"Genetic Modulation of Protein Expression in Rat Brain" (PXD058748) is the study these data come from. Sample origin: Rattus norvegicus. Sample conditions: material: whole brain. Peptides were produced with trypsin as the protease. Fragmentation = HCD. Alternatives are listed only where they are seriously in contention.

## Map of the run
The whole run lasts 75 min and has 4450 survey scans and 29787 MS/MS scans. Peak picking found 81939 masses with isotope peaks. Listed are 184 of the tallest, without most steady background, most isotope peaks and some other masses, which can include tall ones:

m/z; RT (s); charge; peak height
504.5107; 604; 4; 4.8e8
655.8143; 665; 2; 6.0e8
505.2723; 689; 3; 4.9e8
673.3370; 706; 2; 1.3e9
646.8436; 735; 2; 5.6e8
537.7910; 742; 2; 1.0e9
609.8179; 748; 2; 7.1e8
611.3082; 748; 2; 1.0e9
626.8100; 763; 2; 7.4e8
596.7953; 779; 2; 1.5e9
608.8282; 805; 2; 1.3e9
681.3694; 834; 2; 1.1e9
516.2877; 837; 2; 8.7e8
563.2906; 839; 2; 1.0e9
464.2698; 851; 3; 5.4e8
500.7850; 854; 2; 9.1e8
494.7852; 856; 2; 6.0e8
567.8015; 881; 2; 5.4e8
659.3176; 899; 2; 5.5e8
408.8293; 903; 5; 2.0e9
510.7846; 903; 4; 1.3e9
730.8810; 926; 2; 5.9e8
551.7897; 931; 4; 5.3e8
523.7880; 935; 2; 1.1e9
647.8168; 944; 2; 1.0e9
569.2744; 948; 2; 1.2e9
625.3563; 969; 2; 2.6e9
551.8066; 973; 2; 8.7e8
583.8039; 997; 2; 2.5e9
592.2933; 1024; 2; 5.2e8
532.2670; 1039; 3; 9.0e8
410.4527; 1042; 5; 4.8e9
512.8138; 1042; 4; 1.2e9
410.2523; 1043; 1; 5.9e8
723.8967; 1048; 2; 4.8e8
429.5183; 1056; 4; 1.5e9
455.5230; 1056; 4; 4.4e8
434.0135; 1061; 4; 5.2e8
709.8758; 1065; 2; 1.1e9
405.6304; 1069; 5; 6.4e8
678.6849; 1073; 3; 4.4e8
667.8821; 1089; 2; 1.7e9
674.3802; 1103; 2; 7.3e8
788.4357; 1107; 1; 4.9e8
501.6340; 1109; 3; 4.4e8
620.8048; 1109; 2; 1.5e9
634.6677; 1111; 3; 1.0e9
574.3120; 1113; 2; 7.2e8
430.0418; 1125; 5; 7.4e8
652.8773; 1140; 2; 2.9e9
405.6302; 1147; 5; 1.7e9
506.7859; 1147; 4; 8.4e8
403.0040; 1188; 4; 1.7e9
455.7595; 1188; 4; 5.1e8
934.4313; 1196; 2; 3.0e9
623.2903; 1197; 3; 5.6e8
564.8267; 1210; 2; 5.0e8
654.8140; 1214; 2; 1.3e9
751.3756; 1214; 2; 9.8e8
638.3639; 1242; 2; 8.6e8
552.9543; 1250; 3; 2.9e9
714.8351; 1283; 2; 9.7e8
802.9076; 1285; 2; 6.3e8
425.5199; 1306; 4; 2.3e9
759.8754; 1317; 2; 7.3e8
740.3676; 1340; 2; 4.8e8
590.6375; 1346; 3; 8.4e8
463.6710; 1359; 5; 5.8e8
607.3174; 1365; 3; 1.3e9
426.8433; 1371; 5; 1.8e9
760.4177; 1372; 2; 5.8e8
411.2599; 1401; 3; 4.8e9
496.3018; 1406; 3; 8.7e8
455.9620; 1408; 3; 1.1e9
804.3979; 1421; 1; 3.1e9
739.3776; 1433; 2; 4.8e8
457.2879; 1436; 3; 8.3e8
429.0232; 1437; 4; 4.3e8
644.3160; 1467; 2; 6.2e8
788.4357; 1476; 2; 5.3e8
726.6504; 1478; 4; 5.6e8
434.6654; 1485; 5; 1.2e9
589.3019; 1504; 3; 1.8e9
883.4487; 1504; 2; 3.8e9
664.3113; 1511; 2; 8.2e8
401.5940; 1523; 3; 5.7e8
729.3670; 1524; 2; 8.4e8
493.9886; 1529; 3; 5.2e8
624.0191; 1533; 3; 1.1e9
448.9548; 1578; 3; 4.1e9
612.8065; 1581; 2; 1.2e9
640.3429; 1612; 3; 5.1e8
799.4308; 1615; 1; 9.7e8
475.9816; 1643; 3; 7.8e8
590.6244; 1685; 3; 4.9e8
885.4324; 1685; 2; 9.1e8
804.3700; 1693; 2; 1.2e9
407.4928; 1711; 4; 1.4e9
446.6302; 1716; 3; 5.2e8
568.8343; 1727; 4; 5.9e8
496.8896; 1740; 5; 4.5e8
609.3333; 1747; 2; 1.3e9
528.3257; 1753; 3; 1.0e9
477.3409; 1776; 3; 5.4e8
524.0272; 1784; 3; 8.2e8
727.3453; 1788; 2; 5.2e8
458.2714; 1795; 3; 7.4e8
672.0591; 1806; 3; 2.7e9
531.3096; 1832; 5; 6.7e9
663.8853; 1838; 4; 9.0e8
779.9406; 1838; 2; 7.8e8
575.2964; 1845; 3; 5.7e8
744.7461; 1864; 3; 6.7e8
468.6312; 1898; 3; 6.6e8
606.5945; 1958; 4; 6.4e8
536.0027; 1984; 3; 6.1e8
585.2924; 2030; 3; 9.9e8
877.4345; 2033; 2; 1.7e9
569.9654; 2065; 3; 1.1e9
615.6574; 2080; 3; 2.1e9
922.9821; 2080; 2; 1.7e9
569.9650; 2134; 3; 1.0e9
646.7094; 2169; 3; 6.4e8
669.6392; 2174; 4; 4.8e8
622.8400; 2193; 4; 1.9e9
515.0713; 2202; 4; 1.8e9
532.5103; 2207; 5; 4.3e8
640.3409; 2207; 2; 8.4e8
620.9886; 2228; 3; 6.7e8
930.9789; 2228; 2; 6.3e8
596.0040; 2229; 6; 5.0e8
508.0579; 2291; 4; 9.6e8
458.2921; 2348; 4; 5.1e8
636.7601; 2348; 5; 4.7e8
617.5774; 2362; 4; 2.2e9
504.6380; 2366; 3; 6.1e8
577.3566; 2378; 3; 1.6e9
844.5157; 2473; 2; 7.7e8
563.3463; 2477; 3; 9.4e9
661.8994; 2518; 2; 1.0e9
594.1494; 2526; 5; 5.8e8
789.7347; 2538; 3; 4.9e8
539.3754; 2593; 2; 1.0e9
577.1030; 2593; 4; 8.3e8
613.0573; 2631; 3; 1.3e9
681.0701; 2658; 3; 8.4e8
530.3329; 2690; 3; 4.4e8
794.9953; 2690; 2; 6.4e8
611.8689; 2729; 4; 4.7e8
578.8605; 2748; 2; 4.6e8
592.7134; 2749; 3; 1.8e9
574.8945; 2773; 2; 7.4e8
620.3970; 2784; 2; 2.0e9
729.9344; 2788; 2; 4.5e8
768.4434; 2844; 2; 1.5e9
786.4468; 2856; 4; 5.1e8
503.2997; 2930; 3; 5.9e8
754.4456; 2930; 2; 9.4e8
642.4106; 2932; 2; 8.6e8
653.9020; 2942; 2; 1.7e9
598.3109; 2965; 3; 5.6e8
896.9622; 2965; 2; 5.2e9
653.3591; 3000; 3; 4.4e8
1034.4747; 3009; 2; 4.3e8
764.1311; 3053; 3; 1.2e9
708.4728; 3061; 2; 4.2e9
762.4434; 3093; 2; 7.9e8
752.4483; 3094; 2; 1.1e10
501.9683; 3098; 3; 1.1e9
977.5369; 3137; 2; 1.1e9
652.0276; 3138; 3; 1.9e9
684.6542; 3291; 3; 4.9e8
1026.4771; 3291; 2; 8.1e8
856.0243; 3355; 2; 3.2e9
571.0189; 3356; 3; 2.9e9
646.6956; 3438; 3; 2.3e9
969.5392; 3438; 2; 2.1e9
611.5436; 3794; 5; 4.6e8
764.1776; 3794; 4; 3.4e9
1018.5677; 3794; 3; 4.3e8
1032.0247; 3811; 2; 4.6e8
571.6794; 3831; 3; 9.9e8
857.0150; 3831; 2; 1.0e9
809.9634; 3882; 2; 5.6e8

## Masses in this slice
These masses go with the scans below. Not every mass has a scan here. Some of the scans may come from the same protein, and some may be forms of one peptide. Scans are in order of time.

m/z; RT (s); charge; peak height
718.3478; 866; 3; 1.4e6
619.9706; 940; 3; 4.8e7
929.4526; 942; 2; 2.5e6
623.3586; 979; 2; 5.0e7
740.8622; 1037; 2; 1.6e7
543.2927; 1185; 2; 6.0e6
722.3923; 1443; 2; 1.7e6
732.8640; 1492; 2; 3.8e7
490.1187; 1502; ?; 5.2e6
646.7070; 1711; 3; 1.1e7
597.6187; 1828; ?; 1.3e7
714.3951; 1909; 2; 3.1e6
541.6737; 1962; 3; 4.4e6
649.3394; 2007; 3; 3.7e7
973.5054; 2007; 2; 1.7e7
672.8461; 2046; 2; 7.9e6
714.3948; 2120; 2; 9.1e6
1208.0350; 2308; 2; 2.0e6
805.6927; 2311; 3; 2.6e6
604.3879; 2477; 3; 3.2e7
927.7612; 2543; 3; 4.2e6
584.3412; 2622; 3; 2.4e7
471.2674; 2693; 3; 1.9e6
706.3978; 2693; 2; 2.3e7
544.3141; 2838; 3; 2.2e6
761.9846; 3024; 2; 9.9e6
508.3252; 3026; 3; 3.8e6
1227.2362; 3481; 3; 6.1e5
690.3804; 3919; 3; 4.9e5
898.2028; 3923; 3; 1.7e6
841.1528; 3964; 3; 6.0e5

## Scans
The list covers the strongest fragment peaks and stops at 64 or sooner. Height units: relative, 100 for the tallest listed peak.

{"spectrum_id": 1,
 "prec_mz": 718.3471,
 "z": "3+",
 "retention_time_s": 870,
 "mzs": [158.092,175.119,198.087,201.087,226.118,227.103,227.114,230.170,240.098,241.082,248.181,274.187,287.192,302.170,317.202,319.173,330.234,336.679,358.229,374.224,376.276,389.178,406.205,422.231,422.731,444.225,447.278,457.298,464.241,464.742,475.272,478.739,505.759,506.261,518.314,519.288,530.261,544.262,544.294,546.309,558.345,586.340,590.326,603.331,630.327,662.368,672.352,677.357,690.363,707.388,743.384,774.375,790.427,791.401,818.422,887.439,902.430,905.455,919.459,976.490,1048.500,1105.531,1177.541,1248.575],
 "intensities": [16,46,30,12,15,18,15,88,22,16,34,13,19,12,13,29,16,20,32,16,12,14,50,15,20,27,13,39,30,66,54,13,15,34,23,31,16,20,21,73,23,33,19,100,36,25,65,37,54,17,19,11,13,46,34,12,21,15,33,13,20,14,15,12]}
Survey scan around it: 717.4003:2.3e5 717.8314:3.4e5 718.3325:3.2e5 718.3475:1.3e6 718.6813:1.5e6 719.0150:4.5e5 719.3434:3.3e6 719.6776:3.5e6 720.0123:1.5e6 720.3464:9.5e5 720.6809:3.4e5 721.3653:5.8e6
Annotated peaks: y1 (175.119) | y3 (319.173) | y4 (406.205) | y5 (519.288) | y6 (590.326) | y7 (677.357) | y8 (791.401) | y9 (919.459) | y10 (1048.500) | y11 (1177.541) | y12 (1248.575) | b1 (287.192) | b2 (374.224) | b3 (475.272) | b4 (546.309) | b5 (603.331) | b6 (690.363) | b7 (818.422) | b8 (905.455) | b9 (976.490) | b10 (1105.531) | y1-NH3 (158.092) | y4-NH3 (389.178) | y8-NH3 (774.375) | y9-NH3 (902.430) | b6-H2O (672.352) | b8-H2O (887.439) | a3 (447.278) | a4 (518.314) | a6 (662.368) | a7 (790.427) | internal-AE (201.087) | intact tag (230.170)
Sequences that fit:
  (tmt)-GSTAGSQSAEEQNSALSGSR	99%

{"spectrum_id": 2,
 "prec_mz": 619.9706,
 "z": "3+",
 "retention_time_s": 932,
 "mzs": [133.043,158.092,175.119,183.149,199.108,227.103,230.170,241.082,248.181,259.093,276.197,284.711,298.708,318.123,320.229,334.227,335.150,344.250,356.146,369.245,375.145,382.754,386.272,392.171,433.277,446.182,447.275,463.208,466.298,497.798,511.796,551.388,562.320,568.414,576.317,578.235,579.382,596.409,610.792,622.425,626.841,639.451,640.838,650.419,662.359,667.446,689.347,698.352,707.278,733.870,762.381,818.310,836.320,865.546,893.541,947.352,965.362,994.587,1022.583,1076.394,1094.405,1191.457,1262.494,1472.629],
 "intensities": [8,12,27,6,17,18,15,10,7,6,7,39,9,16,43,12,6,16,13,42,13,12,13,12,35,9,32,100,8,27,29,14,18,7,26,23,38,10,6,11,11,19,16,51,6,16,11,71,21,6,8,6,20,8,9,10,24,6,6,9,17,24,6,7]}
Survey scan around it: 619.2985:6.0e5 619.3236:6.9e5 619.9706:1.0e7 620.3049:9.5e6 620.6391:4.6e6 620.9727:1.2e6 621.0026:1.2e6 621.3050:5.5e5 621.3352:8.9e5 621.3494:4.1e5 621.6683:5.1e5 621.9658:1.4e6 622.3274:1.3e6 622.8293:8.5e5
Annotated peaks: y1 (175.119) | y2 (335.150) | y3 (392.171) | y4 (463.208) | y5 (578.235) | y6 (707.278) | y7 (836.320) | y8 (965.362) | y9 (1094.405) | y10 (1191.457) | y11 (1262.494) | y13 (1472.629) | b1 (386.272) | b3 (596.409) | b3(2+) (298.708) | b4 (667.446) | b4(2+) (334.227) | b5(2+) (382.754) | b6 (893.541) | b6(2+) (447.275) | b7 (1022.583) | b7(2+) (511.796) | b8(2+) (576.317) | b9(2+) (640.838) | b10(2+) (698.352) | b11(2+) (733.870) | b12(2+) (762.381) | y1-NH3 (158.092) | y2-NH3 (318.123) | y3-NH3 (375.145) | y4-NH3 (446.182) | y7-H2O (818.310) | y8-H2O (947.352) | y9-H2O (1076.394) | b2-NH3 (466.298) | b3-NH3 (579.382) | b4-NH3 (650.419) | b10-H2O(2+) (689.347) | a3 (568.414) | a4 (639.451) | a6 (865.546) | a7 (994.587) | internal-PE-CO (199.108) | internal-PE (227.103) | internal-EE-H2O (241.082) | internal-EE (259.093) | internal-PEE (356.146) | imm(C(cam)) (133.043) | intact tag (230.170)
Sequences that fit:
  (tmt)-RPLAPEEEEDAGC(cam)R	99%

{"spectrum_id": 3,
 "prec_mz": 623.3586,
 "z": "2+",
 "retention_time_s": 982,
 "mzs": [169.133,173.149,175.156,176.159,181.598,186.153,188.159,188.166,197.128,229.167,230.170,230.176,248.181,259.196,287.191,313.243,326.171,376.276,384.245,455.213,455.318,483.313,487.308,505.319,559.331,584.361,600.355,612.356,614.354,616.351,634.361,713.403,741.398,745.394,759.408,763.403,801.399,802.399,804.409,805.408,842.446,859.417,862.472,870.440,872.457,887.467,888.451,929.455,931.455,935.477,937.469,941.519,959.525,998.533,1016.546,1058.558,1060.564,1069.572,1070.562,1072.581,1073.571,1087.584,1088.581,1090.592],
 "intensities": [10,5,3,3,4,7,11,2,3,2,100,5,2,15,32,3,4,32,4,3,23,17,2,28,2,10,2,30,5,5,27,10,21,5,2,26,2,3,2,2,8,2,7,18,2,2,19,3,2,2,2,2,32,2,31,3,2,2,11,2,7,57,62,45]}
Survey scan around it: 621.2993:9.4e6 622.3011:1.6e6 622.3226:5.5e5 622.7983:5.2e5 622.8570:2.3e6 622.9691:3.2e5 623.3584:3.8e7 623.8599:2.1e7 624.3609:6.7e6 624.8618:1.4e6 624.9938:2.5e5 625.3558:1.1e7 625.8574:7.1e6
Annotated peaks: y1 (376.276) | y2 (505.319) | y3 (634.361) | y4 (763.403) | y5 (862.472) | y6 (959.525) | b1 (287.191) | b2 (384.245) | b3 (483.313) | b4 (612.356) | b5 (741.398) | b6 (870.440) | y2-H2O (487.308) | y3-H2O (616.351) | y4-H2O (745.394) | y6-H2O (941.519) | a1 (259.196) | a3 (455.318) | a4 (584.361) | a5 (713.403) | a6 (842.446) | p-H2O(2+) (614.354) | internal-PV-CO (169.133) | internal-PV (197.128) | internal-PVE (326.171) | internal-PVEE (455.213) | intact tag (230.170)
Sequences that fit:
  (tmt)-GPVEEEK(tmt)	99%

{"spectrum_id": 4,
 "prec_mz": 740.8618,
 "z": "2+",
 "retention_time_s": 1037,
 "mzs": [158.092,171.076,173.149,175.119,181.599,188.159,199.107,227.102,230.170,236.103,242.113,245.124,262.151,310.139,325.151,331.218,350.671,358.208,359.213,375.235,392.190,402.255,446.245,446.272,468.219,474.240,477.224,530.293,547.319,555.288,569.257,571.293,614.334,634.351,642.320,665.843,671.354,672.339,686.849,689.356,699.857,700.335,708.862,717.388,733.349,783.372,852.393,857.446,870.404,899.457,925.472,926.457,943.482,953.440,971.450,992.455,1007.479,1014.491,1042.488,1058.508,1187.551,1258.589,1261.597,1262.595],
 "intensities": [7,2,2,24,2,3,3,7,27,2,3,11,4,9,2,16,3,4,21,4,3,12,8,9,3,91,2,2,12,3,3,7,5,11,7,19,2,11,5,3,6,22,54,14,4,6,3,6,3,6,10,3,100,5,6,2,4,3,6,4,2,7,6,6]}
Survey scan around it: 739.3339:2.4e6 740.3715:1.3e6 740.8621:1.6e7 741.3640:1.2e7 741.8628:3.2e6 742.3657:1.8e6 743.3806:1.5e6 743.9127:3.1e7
Annotated peaks: y1 (175.119) | y2 (262.151) | y3 (375.235) | y4 (446.272) | y5 (547.319) | y6 (634.351) | y9 (1007.479) | b1 (359.213) | b2 (474.240) | b3 (571.293) | b4 (700.335) | y1-NH3 (158.092) | y2-NH3 (245.124) | y3-NH3 (358.208) | y5-NH3 (530.293) | y7-CH4SO (717.388) | y9-CH4SO (943.482) | y10-CH4SO (1058.508) | b5-CH4SO (783.372) | b6-CH4SO (870.404) | b7-CH4SO (971.450) | b8-CH4SO (1042.488) | a1 (331.218) | a2 (446.245) | a4 (672.339) | p-CH4SO(2+) (708.862) | intact tag (230.170)
Sequences that fit:
  (tmt)-EDPEM(ox)STALSR	99%

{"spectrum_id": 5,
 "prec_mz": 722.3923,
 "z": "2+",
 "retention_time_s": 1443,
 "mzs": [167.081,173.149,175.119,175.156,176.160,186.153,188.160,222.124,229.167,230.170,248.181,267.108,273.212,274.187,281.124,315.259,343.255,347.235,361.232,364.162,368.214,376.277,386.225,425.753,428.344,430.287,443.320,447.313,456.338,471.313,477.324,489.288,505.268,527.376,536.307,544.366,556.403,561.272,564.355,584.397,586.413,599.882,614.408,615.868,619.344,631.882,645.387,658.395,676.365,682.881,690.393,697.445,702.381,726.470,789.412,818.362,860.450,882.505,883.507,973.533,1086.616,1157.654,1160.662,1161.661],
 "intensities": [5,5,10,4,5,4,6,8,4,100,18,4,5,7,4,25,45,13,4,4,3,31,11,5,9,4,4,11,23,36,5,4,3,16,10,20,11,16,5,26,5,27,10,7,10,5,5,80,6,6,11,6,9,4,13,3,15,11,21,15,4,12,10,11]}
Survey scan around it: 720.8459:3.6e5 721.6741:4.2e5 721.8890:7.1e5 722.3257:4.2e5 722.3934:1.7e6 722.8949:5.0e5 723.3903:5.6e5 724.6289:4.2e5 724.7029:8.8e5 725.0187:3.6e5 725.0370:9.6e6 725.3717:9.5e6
Annotated peaks: y1 (376.277) | y2 (536.307) | b1 (343.255) | b2 (456.338) | b3 (527.376) | b4 (614.408) | y3-CH4SO (619.344) | b5-CH4SO (697.445) | a1 (315.259) | a2 (428.344) | a4 (586.413) | p-CH4SO(2+) (690.393) | intact tag (230.170)
Sequences that fit:
  (tmt)-LLASM(ox)M(ox)C(cam)K(tmt)	99%

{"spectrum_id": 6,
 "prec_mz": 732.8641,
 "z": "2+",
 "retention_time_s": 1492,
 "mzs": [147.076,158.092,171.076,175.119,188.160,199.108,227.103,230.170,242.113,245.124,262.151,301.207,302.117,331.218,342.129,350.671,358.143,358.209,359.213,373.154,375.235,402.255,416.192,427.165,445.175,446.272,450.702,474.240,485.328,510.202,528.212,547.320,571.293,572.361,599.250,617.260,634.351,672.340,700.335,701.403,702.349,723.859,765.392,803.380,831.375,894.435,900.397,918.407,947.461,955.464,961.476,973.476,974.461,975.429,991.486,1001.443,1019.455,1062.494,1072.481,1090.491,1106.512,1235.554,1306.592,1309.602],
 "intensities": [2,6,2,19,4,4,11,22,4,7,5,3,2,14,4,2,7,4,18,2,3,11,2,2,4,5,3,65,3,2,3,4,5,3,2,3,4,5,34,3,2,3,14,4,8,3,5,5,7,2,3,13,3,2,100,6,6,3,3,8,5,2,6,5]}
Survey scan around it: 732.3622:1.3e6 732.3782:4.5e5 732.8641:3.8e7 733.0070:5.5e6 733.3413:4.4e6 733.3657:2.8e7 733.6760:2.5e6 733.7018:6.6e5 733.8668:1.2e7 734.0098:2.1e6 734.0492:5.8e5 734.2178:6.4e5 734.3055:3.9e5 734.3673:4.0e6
Against scan 4, this peptide measures about 16.00 Da lighter. Shared peaks include scan 4's b3, b4, y1, y2, y3, y4, y5 and y6. Moved by the same mass: that scan's y9 to 991.486.
Annotated peaks: y1 (175.119) | y2 (262.151) | y3 (375.235) | y4 (446.272) | y5 (547.320) | y6 (634.351) | y7 (765.392) | y8 (894.435) | y9 (991.486) | y10 (1106.512) | b1 (359.213) | b2 (474.240) | b3 (571.293) | b4 (700.335) | b5 (831.375) | b6 (918.407) | b7 (1019.455) | b8 (1090.491) | y1-NH3 (158.092) | y2-NH3 (245.124) | y3-NH3 (358.209) | y9-H2O (973.476) | y9-NH3 (974.461) | b6-H2O (900.397) | b7-H2O (1001.443) | b8-H2O (1072.481) | a1 (331.218) | a4 (672.340) | a5 (803.380) | a8 (1062.494) | p-H2O(2+) (723.859) | internal-PE-CO (199.108) | internal-PE (227.103) | internal-DPE (342.129) | internal-PEM (358.143) | internal-PEMS (445.175) | internal-PEMSTA (617.260) | intact tag (230.170)
Sequences that fit:
  (tmt)-EDPEMSTALSR	99%

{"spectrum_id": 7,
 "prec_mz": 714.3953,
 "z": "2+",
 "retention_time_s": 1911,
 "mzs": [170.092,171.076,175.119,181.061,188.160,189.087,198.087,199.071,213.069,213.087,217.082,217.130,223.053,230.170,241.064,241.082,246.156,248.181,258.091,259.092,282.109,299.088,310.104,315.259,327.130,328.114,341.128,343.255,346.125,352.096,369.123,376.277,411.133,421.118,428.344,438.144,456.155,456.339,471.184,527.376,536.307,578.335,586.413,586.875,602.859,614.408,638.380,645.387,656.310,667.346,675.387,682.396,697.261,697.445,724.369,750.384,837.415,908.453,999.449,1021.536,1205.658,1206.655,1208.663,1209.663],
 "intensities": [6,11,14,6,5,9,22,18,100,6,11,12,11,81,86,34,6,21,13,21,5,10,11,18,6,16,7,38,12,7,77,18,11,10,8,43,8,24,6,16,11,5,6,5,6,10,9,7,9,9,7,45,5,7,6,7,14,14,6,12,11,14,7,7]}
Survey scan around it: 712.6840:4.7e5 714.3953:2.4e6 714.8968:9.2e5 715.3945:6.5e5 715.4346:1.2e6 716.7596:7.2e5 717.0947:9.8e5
Relative to scan 5, this peptide measures about 15.99 Da lighter. Shared peaks include that scan's b1, b2, b3, b4, y1 and y2.
Annotated peaks: y1 (376.277) | y2 (536.307) | y3 (667.346) | b1 (343.255) | b2 (456.339) | b3 (527.376) | b4 (614.408) | y4-CH4SO (750.384) | y5-CH4SO (837.415) | y6-CH4SO (908.453) | y7-CH4SO (1021.536) | b5-CH4SO (697.445) | a1 (315.259) | a2 (428.344) | a4 (586.413) | p-CH4SO(2+) (682.396) | intact tag (230.170)
Sequences that fit:
  (tmt)-LLASM(ox)MC(cam)K(tmt)	85%
  none of these	15%

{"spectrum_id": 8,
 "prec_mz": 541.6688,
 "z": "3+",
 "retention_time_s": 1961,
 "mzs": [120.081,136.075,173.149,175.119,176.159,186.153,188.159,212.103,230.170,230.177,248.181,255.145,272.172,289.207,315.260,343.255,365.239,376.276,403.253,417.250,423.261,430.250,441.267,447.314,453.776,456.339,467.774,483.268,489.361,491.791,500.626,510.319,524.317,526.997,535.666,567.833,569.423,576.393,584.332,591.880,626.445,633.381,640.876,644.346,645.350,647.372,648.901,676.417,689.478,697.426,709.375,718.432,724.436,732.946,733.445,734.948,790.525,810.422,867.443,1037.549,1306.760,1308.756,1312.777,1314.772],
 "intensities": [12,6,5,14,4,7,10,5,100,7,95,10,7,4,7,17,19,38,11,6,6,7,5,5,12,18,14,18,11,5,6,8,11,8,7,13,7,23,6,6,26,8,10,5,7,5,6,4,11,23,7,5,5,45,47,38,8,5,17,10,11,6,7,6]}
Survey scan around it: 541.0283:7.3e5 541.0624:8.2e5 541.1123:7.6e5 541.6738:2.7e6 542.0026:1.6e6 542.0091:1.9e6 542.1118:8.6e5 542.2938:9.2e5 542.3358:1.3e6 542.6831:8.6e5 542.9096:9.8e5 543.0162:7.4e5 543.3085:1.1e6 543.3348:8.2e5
Annotated peaks: y1 (175.119) | y2 (272.172) | y4 (483.268) | y11(2+) (584.332) | y12(2+) (640.876) | b1 (343.255) | b2 (456.339) | b3 (569.423) | b4 (626.445) | b11(2+) (676.417) | y2-NH3 (255.145) | y6-NH3 (709.375) | y7-NH3 (810.422) | y8-NH3 (867.443) | y10-NH3 (1037.549) | a1 (315.260) | p-H2O(3+) (535.666) | intact tag (230.170)
Sequences that fit:
  (tmt)-ILLGLGTSRPNPR	99%

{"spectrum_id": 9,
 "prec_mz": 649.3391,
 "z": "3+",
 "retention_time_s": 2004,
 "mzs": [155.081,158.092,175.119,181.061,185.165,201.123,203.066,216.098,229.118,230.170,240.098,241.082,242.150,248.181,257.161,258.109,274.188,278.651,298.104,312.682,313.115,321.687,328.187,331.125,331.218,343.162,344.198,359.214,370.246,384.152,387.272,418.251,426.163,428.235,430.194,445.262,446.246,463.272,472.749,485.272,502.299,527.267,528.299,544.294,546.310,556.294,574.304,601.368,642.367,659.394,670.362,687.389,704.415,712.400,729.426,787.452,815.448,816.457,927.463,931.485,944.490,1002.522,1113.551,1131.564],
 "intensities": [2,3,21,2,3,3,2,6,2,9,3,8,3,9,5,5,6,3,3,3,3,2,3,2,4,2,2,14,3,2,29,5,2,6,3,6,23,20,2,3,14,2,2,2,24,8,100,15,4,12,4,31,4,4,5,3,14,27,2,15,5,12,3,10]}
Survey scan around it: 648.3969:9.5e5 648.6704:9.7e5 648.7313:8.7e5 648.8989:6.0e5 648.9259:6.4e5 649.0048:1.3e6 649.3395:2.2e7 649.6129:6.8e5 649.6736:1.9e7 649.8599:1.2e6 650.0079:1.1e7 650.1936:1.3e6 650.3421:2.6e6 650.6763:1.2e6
Annotated peaks: y1 (175.119) | y2 (274.188) | y3 (387.272) | y4 (502.299) | y5 (601.368) | y6 (729.426) | y7 (816.457) | y8 (931.485) | y9 (1002.522) | y10 (1131.564) | b1 (359.214) | b2 (446.246) | b3 (574.304) | b4 (687.389) | b5 (815.448) | b6 (944.490) | y1-NH3 (158.092) | y2-NH3 (257.161) | y3-NH3 (370.246) | y4-NH3 (485.272) | y6-NH3 (712.400) | y10-H2O (1113.551) | b2-H2O (428.235) | b3-H2O (556.294) | b4-NH3 (670.362) | b6-NH3 (927.463) | a1 (331.218) | a2 (418.251) | a3 (546.310) | a4 (659.394) | a5 (787.452) | internal-DL-CO (201.123) | internal-DS (203.066) | internal-SQ (216.098) | internal-DL (229.118) | internal-QE-H2O (240.098) | internal-QL (242.150) | internal-QE (258.109) | internal-DSQ-H2O (313.115) | internal-VDL (328.187) | internal-DSQ (331.125) | internal-QVD (343.162) | internal-DSQV (430.194) | intact tag (230.170)
Sequences that fit:
  (tmt)-ESQLQEADSQVDLVR	99%

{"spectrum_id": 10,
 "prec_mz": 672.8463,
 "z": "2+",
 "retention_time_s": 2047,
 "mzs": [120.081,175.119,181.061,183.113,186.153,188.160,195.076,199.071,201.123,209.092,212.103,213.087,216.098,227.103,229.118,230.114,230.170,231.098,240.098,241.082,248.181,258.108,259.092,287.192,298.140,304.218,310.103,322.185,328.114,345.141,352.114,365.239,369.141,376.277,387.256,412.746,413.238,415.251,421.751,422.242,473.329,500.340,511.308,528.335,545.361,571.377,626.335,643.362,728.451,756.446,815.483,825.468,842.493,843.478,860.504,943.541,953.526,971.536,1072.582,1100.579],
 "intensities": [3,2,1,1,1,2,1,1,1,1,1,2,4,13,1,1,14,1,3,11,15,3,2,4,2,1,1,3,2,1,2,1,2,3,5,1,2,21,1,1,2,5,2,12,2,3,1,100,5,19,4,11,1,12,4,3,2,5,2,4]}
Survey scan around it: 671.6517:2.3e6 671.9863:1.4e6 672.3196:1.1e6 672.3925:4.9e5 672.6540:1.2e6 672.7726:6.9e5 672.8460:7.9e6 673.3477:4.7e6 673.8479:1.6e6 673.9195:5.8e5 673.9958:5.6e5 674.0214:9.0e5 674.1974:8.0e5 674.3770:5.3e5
Annotated peaks: b1 (287.192) | b2 (415.251) | b3 (528.335) | b4 (643.362) | b5 (756.446) | b6 (843.478) | b7 (971.536) | b8 (1100.579) | y2-H2O (227.103) | b3-NH3 (511.308) | b4-NH3 (626.335) | b6-H2O (825.468) | b7-H2O (953.526) | a2 (387.256) | a3 (500.340) | a5 (728.451) | a6 (815.483) | a7 (943.541) | a8 (1072.582) | internal-LS-H2O (183.113) | internal-LS (201.123) | internal-SQ (216.098) | internal-LD (229.118) | internal-QE-CO (230.114) | internal-EE-CO (231.098) | internal-QE-H2O (240.098) | internal-EE-H2O (241.082) | internal-QE (258.108) | internal-EE (259.092) | internal-SQE (345.141) | intact tag (230.170)
Sequences that fit:
  (tmt)-GQLDLSQEEP	99%

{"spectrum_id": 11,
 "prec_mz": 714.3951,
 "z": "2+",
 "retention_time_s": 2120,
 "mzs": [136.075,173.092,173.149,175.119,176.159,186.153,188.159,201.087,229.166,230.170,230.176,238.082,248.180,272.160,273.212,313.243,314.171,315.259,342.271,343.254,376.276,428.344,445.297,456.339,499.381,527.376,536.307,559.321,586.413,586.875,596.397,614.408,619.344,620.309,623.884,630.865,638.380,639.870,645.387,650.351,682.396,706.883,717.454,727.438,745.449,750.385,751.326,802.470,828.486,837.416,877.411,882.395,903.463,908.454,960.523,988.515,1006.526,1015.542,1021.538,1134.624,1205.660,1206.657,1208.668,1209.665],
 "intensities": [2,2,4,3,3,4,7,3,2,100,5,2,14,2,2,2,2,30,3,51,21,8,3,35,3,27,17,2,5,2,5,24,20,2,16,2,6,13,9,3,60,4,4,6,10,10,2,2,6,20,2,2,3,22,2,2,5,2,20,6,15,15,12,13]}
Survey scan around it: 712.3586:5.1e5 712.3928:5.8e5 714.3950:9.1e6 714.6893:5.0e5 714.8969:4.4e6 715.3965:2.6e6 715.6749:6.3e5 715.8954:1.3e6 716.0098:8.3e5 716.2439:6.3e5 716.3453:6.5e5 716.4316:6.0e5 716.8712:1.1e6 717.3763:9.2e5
Same precursor as scan 7, but 3 min later. A modification may sit on another residue here, which would move the fragments between the two sites. Recurring here: that scan's b1, b2, b3, b4, y1 and y2.
Annotated peaks: y1 (376.276) | y2 (536.307) | b1 (343.254) | b2 (456.339) | b3 (527.376) | b4 (614.408) | b5 (745.449) | y3-CH4SO (619.344) | y4-CH4SO (750.385) | y5-CH4SO (837.416) | y6-CH4SO (908.454) | y7-CH4SO (1021.538) | b4-H2O (596.397) | b5-H2O (727.438) | b6-CH4SO (828.486) | b7-CH4SO (988.515) | a1 (315.259) | a2 (428.344) | a3 (499.381) | a4 (586.413) | a5 (717.454) | p-CH4SO(2+) (682.396) | internal-LAS (272.160) | intact tag (230.170)
Sequences that fit:
  (tmt)-LLASMM(ox)C(cam)K(tmt)	99%

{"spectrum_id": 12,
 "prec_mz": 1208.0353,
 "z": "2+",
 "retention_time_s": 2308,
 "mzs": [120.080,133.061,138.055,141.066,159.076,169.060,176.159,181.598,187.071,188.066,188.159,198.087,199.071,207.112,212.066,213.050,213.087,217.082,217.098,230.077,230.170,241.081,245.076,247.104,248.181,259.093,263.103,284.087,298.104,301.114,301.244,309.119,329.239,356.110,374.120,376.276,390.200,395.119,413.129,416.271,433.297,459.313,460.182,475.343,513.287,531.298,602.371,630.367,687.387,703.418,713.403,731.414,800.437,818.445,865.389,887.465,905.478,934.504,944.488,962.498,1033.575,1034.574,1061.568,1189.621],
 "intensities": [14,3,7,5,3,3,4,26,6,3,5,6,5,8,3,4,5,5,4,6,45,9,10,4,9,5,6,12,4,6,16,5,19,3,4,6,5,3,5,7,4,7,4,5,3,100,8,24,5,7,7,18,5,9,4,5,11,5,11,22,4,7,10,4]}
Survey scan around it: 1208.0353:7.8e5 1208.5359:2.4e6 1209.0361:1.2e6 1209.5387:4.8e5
Annotated peaks: y1 (133.061) | y2 (247.104) | b1 (329.239) | b2 (416.271) | b3 (531.298) | b4 (630.367) | b5 (731.414) | b6 (818.445) | b7 (905.478) | b8 (962.498) | b9 (1061.568) | b10 (1189.621) | y2-NH3 (230.077) | y3-NH3 (301.114) | b3-H2O (513.287) | b5-H2O (713.403) | b6-H2O (800.437) | b7-H2O (887.465) | b8-H2O (944.488) | a1 (301.244) | a4 (602.371) | a5 (703.418) | a8 (934.504) | a9 (1033.575) | internal-EG-CO (159.076) | internal-EG-H2O (169.060) | internal-EG (187.071) | internal-DE-CO (217.082) | internal-EE-H2O (241.081) | internal-DE (245.076) | internal-EE (259.093) | internal-FD (263.103) | internal-DEE-H2O (356.110) | internal-DEE (374.120) | imm(F) (120.080) | intact tag (230.170)
Sequences that fit:
  (tmt)-VSDVTSSGVQSFDEEEGDANN	99%

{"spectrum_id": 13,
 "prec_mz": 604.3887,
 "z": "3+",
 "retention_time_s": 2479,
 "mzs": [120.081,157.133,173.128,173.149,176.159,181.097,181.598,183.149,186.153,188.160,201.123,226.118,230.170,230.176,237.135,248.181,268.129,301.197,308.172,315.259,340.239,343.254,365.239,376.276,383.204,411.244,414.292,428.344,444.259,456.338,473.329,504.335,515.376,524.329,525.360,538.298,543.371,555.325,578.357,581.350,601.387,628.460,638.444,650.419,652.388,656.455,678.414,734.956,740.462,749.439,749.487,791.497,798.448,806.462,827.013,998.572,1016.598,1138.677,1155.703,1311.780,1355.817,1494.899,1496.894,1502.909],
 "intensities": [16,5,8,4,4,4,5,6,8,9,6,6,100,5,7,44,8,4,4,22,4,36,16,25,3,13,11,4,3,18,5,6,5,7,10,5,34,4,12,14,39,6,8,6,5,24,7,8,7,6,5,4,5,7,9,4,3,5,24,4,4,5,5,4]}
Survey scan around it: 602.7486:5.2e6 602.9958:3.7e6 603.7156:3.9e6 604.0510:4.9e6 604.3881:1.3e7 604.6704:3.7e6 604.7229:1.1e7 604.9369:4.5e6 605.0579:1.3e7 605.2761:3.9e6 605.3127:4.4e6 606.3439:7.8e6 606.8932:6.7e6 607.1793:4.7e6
Annotated peaks: y1 (376.276) | y2 (504.335) | y3 (601.387) | y3(2+) (301.197) | y8 (1155.703) | y8(2+) (578.357) | y10 (1355.817) | y10(2+) (678.414) | y11(2+) (734.956) | b1 (343.254) | b2 (456.338) | b3 (543.371) | b4 (656.455) | y4-NH3 (740.462) | y8-NH3 (1138.677) | b3-H2O (525.360) | b4-H2O (638.444) | a1 (315.259) | a2 (428.344) | a3 (515.376) | a4 (628.460) | internal-LS-CO (173.128) | internal-LS (201.123) | internal-PQ (226.118) | internal-PTSLR (555.325) | intact tag (230.170)
Sequences that fit:
  (tmt)-LLSLPTSLRPQK(tmt)	99%

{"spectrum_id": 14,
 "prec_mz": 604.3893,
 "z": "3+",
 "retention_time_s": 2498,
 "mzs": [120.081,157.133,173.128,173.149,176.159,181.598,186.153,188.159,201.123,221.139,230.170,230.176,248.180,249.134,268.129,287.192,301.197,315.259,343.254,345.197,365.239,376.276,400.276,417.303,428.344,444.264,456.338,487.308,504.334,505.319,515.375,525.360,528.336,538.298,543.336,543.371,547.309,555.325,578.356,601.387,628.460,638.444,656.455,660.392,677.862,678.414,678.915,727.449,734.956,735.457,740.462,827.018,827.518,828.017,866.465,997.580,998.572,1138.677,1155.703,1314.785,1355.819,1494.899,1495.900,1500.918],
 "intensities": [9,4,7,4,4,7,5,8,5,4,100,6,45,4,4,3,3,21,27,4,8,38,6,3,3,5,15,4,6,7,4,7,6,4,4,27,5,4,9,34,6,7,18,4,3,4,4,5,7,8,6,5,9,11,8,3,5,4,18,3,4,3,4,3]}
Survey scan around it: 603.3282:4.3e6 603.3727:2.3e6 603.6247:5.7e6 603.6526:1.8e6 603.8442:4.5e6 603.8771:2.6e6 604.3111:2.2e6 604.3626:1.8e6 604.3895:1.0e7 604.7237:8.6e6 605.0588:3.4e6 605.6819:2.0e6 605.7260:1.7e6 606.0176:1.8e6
Same precursor as scan 13 and at about the same time. Shared peaks include scan 13's y2, y3, y3(2+), y8, y8(2+), y10, y10(2+) and y11(2+).
Annotated peaks: y1 (376.276) | y2 (504.334) | y3 (601.387) | y3(2+) (301.197) | y8 (1155.703) | y8(2+) (578.356) | y10 (1355.819) | y10(2+) (678.414) | y11(2+) (734.956) | b1 (343.254) | b2 (456.338) | b3 (543.371) | b4 (656.455) | y2-NH3 (487.308) | y4-NH3 (740.462) | y8-NH3 (1138.677) | b3-H2O (525.360) | b4-H2O (638.444) | a1 (315.259) | a2 (428.344) | a3 (515.375) | a4 (628.460) | internal-LS-CO (173.128) | internal-LS (201.123) | internal-PTSLR (555.325) | intact tag (230.170) | y10(2+) isotope (678.915) | y11(2+) isotope (735.457)
Sequences that fit:
  (tmt)-LLSLPTSLRPQK(tmt)	99%

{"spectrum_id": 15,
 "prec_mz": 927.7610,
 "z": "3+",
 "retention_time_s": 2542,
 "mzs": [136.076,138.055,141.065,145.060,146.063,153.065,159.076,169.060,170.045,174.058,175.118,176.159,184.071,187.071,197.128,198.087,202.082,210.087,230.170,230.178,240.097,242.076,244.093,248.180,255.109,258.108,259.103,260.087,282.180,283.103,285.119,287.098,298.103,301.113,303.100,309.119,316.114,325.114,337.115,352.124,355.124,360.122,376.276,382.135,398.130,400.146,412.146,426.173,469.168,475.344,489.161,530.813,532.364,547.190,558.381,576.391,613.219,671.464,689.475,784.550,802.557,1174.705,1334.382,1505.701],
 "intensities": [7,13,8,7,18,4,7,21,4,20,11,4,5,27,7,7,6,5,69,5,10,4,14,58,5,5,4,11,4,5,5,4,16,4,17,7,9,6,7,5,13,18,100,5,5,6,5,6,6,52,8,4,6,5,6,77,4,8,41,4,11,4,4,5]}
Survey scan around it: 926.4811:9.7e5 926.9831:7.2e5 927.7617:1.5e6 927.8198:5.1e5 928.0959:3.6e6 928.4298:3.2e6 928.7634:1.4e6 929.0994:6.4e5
Annotated peaks: y1 (376.276) | y2 (475.344) | y3 (576.391) | y4 (689.475) | y5 (802.557) | b1 (174.058) | b2 (303.100) | b3 (360.122) | b4 (489.161) | y3-H2O (558.381) | y4-H2O (671.464) | y5-H2O (784.550) | a1 (146.063) | internal-GT-H2O (141.065) | internal-GS (145.060) | internal-GT (159.076) | internal-EG-H2O (169.060) | internal-GGS-H2O (184.071) | internal-EG (187.071) | internal-GGS (202.082) | internal-EQ-H2O (240.097) | internal-SGD-H2O (242.076) | internal-GEG (244.093) | internal-EQ (258.108) | internal-GGGS (259.103) | internal-SGD (260.087) | internal-GDGG (287.098) | internal-EGE-H2O (298.103) | internal-GEGG (301.113) | internal-EGE (316.114) | intact tag (230.170)
Sequences that fit:
  (ac)-MEGEGGGSGGAGTSGDSGDGGEQLLTVK(tmt)	90%

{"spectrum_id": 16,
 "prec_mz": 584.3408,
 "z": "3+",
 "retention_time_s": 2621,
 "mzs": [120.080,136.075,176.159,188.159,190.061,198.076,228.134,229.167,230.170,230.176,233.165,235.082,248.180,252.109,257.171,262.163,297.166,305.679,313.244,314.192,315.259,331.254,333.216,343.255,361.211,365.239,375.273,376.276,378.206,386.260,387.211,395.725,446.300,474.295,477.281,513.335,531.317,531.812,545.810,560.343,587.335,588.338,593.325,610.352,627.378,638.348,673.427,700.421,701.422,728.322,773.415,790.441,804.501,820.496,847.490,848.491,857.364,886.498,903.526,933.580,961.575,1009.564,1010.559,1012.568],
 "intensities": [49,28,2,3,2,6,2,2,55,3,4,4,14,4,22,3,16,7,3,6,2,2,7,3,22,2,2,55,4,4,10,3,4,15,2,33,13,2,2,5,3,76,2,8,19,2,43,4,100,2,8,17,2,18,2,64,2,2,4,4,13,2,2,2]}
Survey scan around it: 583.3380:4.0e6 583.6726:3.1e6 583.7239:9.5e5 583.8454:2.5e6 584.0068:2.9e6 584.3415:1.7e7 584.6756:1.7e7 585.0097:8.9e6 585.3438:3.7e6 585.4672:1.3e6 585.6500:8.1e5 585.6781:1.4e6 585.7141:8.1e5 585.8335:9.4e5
Annotated peaks: y1 (376.276) | y2 (513.335) | y2(2+) (257.171) | y3 (627.378) | y3(2+) (314.192) | y4 (790.441) | y4(2+) (395.725) | y5 (903.526) | b1 (361.211) | b2 (474.295) | b3 (531.317) | b4 (588.338) | b5 (701.422) | b6 (848.491) | b7 (961.575) | y3-NH3 (610.352) | y3-NH3(2+) (305.679) | y4-NH3 (773.415) | y4-NH3(2+) (387.211) | y5-NH3 (886.498) | a1 (333.216) | a2 (446.300) | a4 (560.343) | a5 (673.427) | a6 (820.496) | a7 (933.580) | internal-IGG (228.134) | internal-NH (252.109) | imm(F) (120.080) | imm(Y) (136.075) | intact tag (230.170)
Sequences that fit:
  (tmt)-MIGGLFIYNHK(tmt)	99%

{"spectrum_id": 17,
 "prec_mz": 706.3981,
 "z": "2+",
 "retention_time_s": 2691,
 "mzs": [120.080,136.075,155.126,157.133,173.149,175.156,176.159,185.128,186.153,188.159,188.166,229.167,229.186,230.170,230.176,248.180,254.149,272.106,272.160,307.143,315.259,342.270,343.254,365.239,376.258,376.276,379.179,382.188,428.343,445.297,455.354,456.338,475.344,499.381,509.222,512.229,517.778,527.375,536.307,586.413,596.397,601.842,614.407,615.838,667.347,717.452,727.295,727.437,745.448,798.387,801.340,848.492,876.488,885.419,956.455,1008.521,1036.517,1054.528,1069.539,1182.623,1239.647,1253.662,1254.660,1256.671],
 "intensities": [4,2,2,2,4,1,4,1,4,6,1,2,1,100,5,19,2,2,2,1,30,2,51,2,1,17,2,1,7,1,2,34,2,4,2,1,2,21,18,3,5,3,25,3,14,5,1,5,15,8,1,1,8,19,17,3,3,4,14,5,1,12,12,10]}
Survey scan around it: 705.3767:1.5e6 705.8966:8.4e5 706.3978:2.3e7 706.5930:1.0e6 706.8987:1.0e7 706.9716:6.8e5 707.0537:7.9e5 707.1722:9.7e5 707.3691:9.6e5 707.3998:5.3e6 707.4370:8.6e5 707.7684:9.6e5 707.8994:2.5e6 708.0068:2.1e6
Relative to scan 11, this peptide measures about 15.99 Da lighter. The peaks in common include that scan's b1, b2, b3, b4, b5, y1 and y2.
Annotated peaks: y1 (376.276) | y2 (536.307) | y3 (667.347) | y4 (798.387) | y5 (885.419) | y6 (956.455) | y7 (1069.539) | b1 (343.254) | b2 (456.338) | b3 (527.375) | b4 (614.407) | b5 (745.448) | b6 (876.488) | b7 (1036.517) | b4-H2O (596.397) | b5-H2O (727.437) | a1 (315.259) | a2 (428.343) | a3 (499.381) | a4 (586.413) | a5 (717.452) | a6 (848.492) | a7 (1008.521) | internal-LA-CO (157.133) | internal-LA (185.128) | internal-LAS-H2O (254.149) | internal-LAS (272.160) | intact tag (230.170)
Sequences that fit:
  (tmt)-LLASMMC(cam)K(tmt)	99%

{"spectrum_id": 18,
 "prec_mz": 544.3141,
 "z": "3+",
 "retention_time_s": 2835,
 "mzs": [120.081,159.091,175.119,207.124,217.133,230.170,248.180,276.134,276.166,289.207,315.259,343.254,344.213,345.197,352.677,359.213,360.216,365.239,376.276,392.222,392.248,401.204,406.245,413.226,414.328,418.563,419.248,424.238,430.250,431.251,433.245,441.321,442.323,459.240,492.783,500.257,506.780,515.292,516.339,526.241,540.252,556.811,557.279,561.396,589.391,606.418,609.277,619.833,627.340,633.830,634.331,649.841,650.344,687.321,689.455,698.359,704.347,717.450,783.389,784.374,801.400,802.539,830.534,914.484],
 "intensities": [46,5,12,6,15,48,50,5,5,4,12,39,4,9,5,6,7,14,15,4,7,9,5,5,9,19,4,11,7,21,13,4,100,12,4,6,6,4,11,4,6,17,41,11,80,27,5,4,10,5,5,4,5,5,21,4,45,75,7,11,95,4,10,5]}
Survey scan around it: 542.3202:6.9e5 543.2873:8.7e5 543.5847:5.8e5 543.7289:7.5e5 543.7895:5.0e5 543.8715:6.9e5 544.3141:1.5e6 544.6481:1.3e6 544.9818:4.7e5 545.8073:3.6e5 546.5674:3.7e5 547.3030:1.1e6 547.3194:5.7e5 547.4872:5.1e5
Annotated peaks: y1 (175.119) | y2 (276.166) | y3 (413.226) | y4 (500.257) | y5 (557.279) | y6 (704.347) | y6(2+) (352.677) | y7 (801.400) | y7(2+) (401.204) | y8 (914.484) | b1 (343.254) | b2 (442.323) | b3 (589.391) | b4 (717.450) | b5 (830.534) | y5-NH3 (540.252) | y6-NH3 (687.321) | y7-H2O (783.389) | y7-NH3 (784.374) | a1 (315.259) | a2 (414.328) | a3 (561.396) | a4 (689.455) | a5 (802.539) | internal-FQ (276.134) | internal-PFGSH (526.241) | imm(F) (120.081) | intact tag (230.170)
Sequences that fit:
  (tmt)-LVFQLPFGSHTR	99%

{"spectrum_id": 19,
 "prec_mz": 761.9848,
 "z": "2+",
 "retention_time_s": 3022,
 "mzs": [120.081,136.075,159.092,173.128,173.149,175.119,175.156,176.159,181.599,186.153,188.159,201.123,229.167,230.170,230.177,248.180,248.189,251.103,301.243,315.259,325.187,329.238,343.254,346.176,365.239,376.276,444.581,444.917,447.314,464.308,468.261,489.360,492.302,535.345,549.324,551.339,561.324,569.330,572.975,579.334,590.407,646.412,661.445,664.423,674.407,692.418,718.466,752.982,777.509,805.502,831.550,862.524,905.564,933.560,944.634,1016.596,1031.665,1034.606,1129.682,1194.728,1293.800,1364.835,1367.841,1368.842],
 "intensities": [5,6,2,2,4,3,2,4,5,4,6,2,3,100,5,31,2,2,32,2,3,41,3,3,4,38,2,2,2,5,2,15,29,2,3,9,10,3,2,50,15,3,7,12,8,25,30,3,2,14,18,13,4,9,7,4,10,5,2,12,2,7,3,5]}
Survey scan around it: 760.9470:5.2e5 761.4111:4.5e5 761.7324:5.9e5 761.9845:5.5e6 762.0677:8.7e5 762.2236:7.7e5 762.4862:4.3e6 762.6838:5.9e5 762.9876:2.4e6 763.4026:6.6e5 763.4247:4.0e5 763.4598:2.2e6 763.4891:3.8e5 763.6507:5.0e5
Annotated peaks: y1 (376.276) | y2 (489.360) | y3 (590.407) | y4 (661.445) | y5 (718.466) | y6 (831.550) | y7 (944.634) | y8 (1031.665) | y9 (1194.728) | b1 (329.238) | b2 (492.302) | b3 (579.334) | b4 (692.418) | b5 (805.502) | b6 (862.524) | b7 (933.560) | b8 (1034.606) | b3-H2O (561.324) | b4-H2O (674.407) | b8-H2O (1016.596) | b9-H2O (1129.682) | a1 (301.243) | a2 (464.308) | a3 (551.339) | a4 (664.423) | a5 (777.509) | a7 (905.564) | p-H2O(2+) (752.982) | internal-SI-CO (173.128) | internal-SI (201.123) | internal-YS (251.103) | imm(Y) (136.075) | intact tag (230.170)
Sequences that fit:
  (tmt)-VYSILGATLK(tmt)	99%

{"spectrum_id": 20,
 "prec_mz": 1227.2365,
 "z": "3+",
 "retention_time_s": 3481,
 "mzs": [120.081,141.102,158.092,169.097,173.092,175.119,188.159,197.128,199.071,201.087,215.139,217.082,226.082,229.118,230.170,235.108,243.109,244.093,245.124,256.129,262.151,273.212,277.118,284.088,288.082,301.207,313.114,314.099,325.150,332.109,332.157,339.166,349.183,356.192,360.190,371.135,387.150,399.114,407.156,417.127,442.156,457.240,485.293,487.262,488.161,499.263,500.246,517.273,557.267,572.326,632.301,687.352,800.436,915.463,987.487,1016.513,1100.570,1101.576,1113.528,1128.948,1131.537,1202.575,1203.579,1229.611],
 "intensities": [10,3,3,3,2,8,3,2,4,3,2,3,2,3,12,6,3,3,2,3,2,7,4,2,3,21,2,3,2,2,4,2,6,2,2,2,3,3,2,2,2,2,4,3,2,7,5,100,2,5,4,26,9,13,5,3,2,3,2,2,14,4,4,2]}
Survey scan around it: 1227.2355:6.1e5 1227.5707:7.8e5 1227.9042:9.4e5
Annotated peaks: y1 (175.119) | y2 (262.151) | y3 (349.183) | y5 (517.273) | y6 (632.301) | y9 (987.487) | y10 (1100.570) | y11 (1229.611) | b1 (301.207) | b3 (485.293) | b4 (572.326) | b5 (687.352) | b6 (800.436) | b7 (915.463) | b8 (1016.513) | b9 (1131.537) | b10 (1202.575) | y1-NH3 (158.092) | y2-NH3 (245.124) | y3-NH3 (332.157) | y5-H2O (499.263) | y5-NH3 (500.246) | b9-H2O (1113.528) | a1 (273.212) | internal-PA-CO (141.102) | internal-PA (169.097) | internal-AE-CO (173.092) | internal-DT-H2O (199.071) | internal-AE (201.087) | internal-DT (217.082) | internal-DL (229.118) | internal-NQ (243.109) | internal-DQ (244.093) | internal-PAS (256.129) | internal-FE (277.118) | internal-GDD (288.082) | internal-DTD-H2O (314.099) | internal-DTD (332.109) | internal-LNQ (356.192) | internal-PSSD (387.150) | internal-EGDD (417.127) | imm(F) (120.081) | intact tag (230.170) | y10 isotope (1101.576) | b10 isotope (1203.579)
Sequences that fit:
  (tmt)-APSSDLDTDAEGDDFELLDQSELNQLDPASSR	99%

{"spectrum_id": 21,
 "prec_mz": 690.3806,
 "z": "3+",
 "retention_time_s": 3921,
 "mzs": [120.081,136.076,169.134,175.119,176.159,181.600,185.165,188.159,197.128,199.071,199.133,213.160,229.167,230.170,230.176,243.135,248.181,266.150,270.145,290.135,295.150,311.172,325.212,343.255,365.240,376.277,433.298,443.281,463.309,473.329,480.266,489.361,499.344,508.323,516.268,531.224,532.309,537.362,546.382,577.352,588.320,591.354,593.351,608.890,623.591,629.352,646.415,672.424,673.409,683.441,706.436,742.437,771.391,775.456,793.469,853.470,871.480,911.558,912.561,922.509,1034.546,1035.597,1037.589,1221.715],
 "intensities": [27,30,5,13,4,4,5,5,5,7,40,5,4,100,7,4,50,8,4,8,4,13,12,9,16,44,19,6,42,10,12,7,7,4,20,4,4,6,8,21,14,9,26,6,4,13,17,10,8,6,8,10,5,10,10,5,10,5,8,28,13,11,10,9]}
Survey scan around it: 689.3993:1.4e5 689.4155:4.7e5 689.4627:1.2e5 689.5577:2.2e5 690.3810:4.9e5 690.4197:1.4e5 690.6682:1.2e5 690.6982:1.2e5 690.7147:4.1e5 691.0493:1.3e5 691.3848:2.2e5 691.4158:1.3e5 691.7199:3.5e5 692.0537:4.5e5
Annotated peaks: y1 (175.119) | y4 (516.268) | y5 (629.352) | y6 (742.437) | y7 (871.480) | y8 (1034.546) | b2 (480.266) | b3 (593.351) | b4 (706.436) | b5 (793.469) | b6 (922.509) | b7 (1035.597) | y2-NH3 (295.150) | y7-H2O (853.470) | b5-H2O (775.456) | a1 (365.240) | imm(F) (120.081) | imm(Y) (136.076) | intact tag (230.170)
Sequences that fit:
  (tmt)-YSILSELYELIGFHR	99%

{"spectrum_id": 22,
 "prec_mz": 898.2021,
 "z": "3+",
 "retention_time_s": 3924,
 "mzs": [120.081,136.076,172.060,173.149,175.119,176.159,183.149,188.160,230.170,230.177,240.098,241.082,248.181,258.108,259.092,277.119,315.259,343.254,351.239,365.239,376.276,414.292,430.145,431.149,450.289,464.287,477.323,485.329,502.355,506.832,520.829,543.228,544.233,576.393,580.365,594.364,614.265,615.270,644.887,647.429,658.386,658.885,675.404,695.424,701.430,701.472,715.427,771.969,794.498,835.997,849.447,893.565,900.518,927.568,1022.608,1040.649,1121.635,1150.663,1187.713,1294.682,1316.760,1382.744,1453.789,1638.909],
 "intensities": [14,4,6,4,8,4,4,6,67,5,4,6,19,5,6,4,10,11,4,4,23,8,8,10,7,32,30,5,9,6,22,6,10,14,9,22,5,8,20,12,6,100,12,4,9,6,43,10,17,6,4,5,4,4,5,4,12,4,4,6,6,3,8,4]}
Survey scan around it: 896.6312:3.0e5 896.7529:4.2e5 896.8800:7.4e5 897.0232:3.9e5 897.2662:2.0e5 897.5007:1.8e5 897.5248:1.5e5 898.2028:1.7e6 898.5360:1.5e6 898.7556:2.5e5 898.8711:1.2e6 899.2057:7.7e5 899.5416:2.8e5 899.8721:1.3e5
Annotated peaks: y1 (376.276) | y2 (477.323) | y3 (576.393) | y4 (647.429) | y5 (794.498) | y6 (893.565) | y7 (1022.608) | y8 (1150.663) | b2 (701.472) | b2(2+) (351.239) | b4 (927.568) | b4(2+) (464.287) | b5 (1040.649) | b5(2+) (520.829) | b6 (1187.713) | b6(2+) (594.364) | b7 (1316.760) | b7(2+) (658.885) | b8(2+) (715.427) | b9(2+) (771.969) | b10(2+) (835.997) | b11(2+) (900.518) | internal-QE-H2O (240.098) | internal-QE (258.108) | internal-FE (277.119) | imm(F) (120.081) | intact tag (230.170)
Sequences that fit:
  (tmt)-NK(tmt)PEIFELIQEVFAVTK(tmt)	99%

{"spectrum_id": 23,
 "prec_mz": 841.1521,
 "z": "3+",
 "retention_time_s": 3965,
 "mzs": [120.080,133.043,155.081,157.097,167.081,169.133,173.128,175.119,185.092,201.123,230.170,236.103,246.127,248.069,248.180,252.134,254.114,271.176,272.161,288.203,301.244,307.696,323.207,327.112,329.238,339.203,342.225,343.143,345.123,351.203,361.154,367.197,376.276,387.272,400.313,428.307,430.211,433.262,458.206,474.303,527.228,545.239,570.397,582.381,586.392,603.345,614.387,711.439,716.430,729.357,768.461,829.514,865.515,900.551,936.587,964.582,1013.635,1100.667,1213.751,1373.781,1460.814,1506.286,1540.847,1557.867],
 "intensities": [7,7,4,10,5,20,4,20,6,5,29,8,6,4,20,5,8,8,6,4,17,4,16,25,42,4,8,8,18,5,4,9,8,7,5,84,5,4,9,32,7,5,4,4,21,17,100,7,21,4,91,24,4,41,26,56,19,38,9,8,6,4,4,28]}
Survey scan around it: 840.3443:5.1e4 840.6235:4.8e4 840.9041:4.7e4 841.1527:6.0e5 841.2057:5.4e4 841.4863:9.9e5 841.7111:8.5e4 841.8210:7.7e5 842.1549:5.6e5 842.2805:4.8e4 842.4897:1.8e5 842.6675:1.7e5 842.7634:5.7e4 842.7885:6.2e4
Annotated peaks: y1 (175.119) | y2 (288.203) | y3 (387.272) | y4 (474.303) | y5 (603.345) | y6 (716.430) | y7 (829.514) | y8 (900.551) | y9 (1013.635) | y10 (1100.667) | y11 (1213.751) | y12 (1373.781) | y13 (1460.814) | y14 (1557.867) | b1 (329.238) | b2 (428.307) | b3 (614.387) | b4 (711.439) | b5 (768.461) | b6 (865.515) | b7 (964.582) | y2-NH3 (271.176) | y14-NH3 (1540.847) | a1 (301.244) | a2 (400.313) | a3 (586.392) | a7 (936.587) | internal-PG (155.081) | internal-PS-CO (157.097) | internal-PS-H2O (167.081) | internal-LS-CO (173.128) | internal-PS (185.092) | internal-LS (201.123) | internal-SC(cam) (248.069) | internal-PGP (252.134) | internal-SLA (272.161) | internal-PSC(cam)-H2O (327.112) | internal-SC(cam)L-H2O (343.143) | internal-PSC(cam) (345.123) | internal-PGPV (351.203) | internal-SC(cam)L (361.154) | internal-PSC(cam)L (458.206) | internal-PSC(cam)LS (545.239) | imm(C(cam)) (133.043) | intact tag (230.170)
Sequences that fit:
  (tmt)-VVWPGPVPSC(cam)LSLALLESVLR	99%

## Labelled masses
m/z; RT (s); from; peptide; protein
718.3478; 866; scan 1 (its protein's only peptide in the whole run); (tmt)-GSTAGSQSAEEQNSALSGSR; Dnttip2 (rests on one peptide)
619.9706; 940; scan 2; (tmt)-RPLAPEEEEDAGC(cam)R; Fam131b
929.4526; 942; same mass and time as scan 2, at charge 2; (tmt)-RPLAPEEEEDAGC(cam)R; Fam131b
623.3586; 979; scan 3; (tmt)-GPVEEEK(tmt); Fam131b
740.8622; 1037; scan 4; (tmt)-EDPEM(ox)STALSR; Fam131b
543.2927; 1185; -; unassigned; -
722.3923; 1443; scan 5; (tmt)-LLASM(ox)M(ox)C(cam)K(tmt); Prpsap2
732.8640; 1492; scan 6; (tmt)-EDPEMSTALSR; Fam131b
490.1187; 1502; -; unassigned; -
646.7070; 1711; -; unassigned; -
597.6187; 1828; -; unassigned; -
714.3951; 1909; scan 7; (tmt)-LLASM(ox)MC(cam)K(tmt); Prpsap2
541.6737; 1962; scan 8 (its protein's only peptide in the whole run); (tmt)-ILLGLGTSRPNPR; Tsc2 (rests on one peptide)
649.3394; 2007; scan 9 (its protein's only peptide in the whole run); (tmt)-ESQLQEADSQVDLVR; Arhgap26 (rests on one peptide)
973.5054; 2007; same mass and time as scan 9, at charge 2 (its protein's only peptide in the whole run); (tmt)-ESQLQEADSQVDLVR; Arhgap26 (rests on one peptide)
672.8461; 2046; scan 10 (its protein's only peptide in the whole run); (tmt)-GQLDLSQEEP; Spg21 (rests on one peptide)
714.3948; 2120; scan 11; (tmt)-LLASMM(ox)C(cam)K(tmt); Prpsap2
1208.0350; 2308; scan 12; (tmt)-VSDVTSSGVQSFDEEEGDANN; Fam131b
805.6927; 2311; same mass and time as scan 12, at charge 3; (tmt)-VSDVTSSGVQSFDEEEGDANN; Fam131b
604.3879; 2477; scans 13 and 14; (tmt)-LLSLPTSLRPQK(tmt); Trappc9
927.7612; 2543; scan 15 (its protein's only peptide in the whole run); (ac)-MEGEGGGSGGAGTSGDSGDGGEQLLTVK(tmt); Rps6ka5 (rests on one peptide)
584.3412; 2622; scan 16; (tmt)-MIGGLFIYNHK(tmt); Ap2m1
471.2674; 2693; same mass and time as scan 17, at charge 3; (tmt)-LLASMMC(cam)K(tmt); Prpsap2
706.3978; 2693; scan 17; (tmt)-LLASMMC(cam)K(tmt); Prpsap2
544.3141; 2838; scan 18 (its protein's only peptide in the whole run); (tmt)-LVFQLPFGSHTR; Inpp5b (rests on one peptide)
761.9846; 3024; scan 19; (tmt)-VYSILGATLK(tmt); Wdr1
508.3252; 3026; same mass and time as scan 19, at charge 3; (tmt)-VYSILGATLK(tmt); Wdr1
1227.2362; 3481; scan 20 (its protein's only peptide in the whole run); (tmt)-APSSDLDTDAEGDDFELLDQSELNQLDPASSR; Retreg3 (rests on one peptide)
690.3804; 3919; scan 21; (tmt)-YSILSELYELIGFHR; Trappc9
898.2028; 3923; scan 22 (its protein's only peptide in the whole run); (tmt)-NK(tmt)PEIFELIQEVFAVTK(tmt); Unc13a (rests on one peptide)
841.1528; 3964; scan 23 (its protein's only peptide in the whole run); (tmt)-VVWPGPVPSC(cam)LSLALLESVLR; Dennd4b (rests on one peptide)

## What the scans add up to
- Scans 2, 3, 4, 6 and 12: 4 peptides of Protein FAM131B (Fam131b, Q568Z1). These scans cover residues 271-291, 300-310 and 312-332 of its 332 residues.
- Scans 13, 14 and 21: 2 peptides of Trafficking protein particle complex subunit 9 (Trappc9, D3ZJK6). These scans cover residues 388-402 and 545-556 of its 925 residues.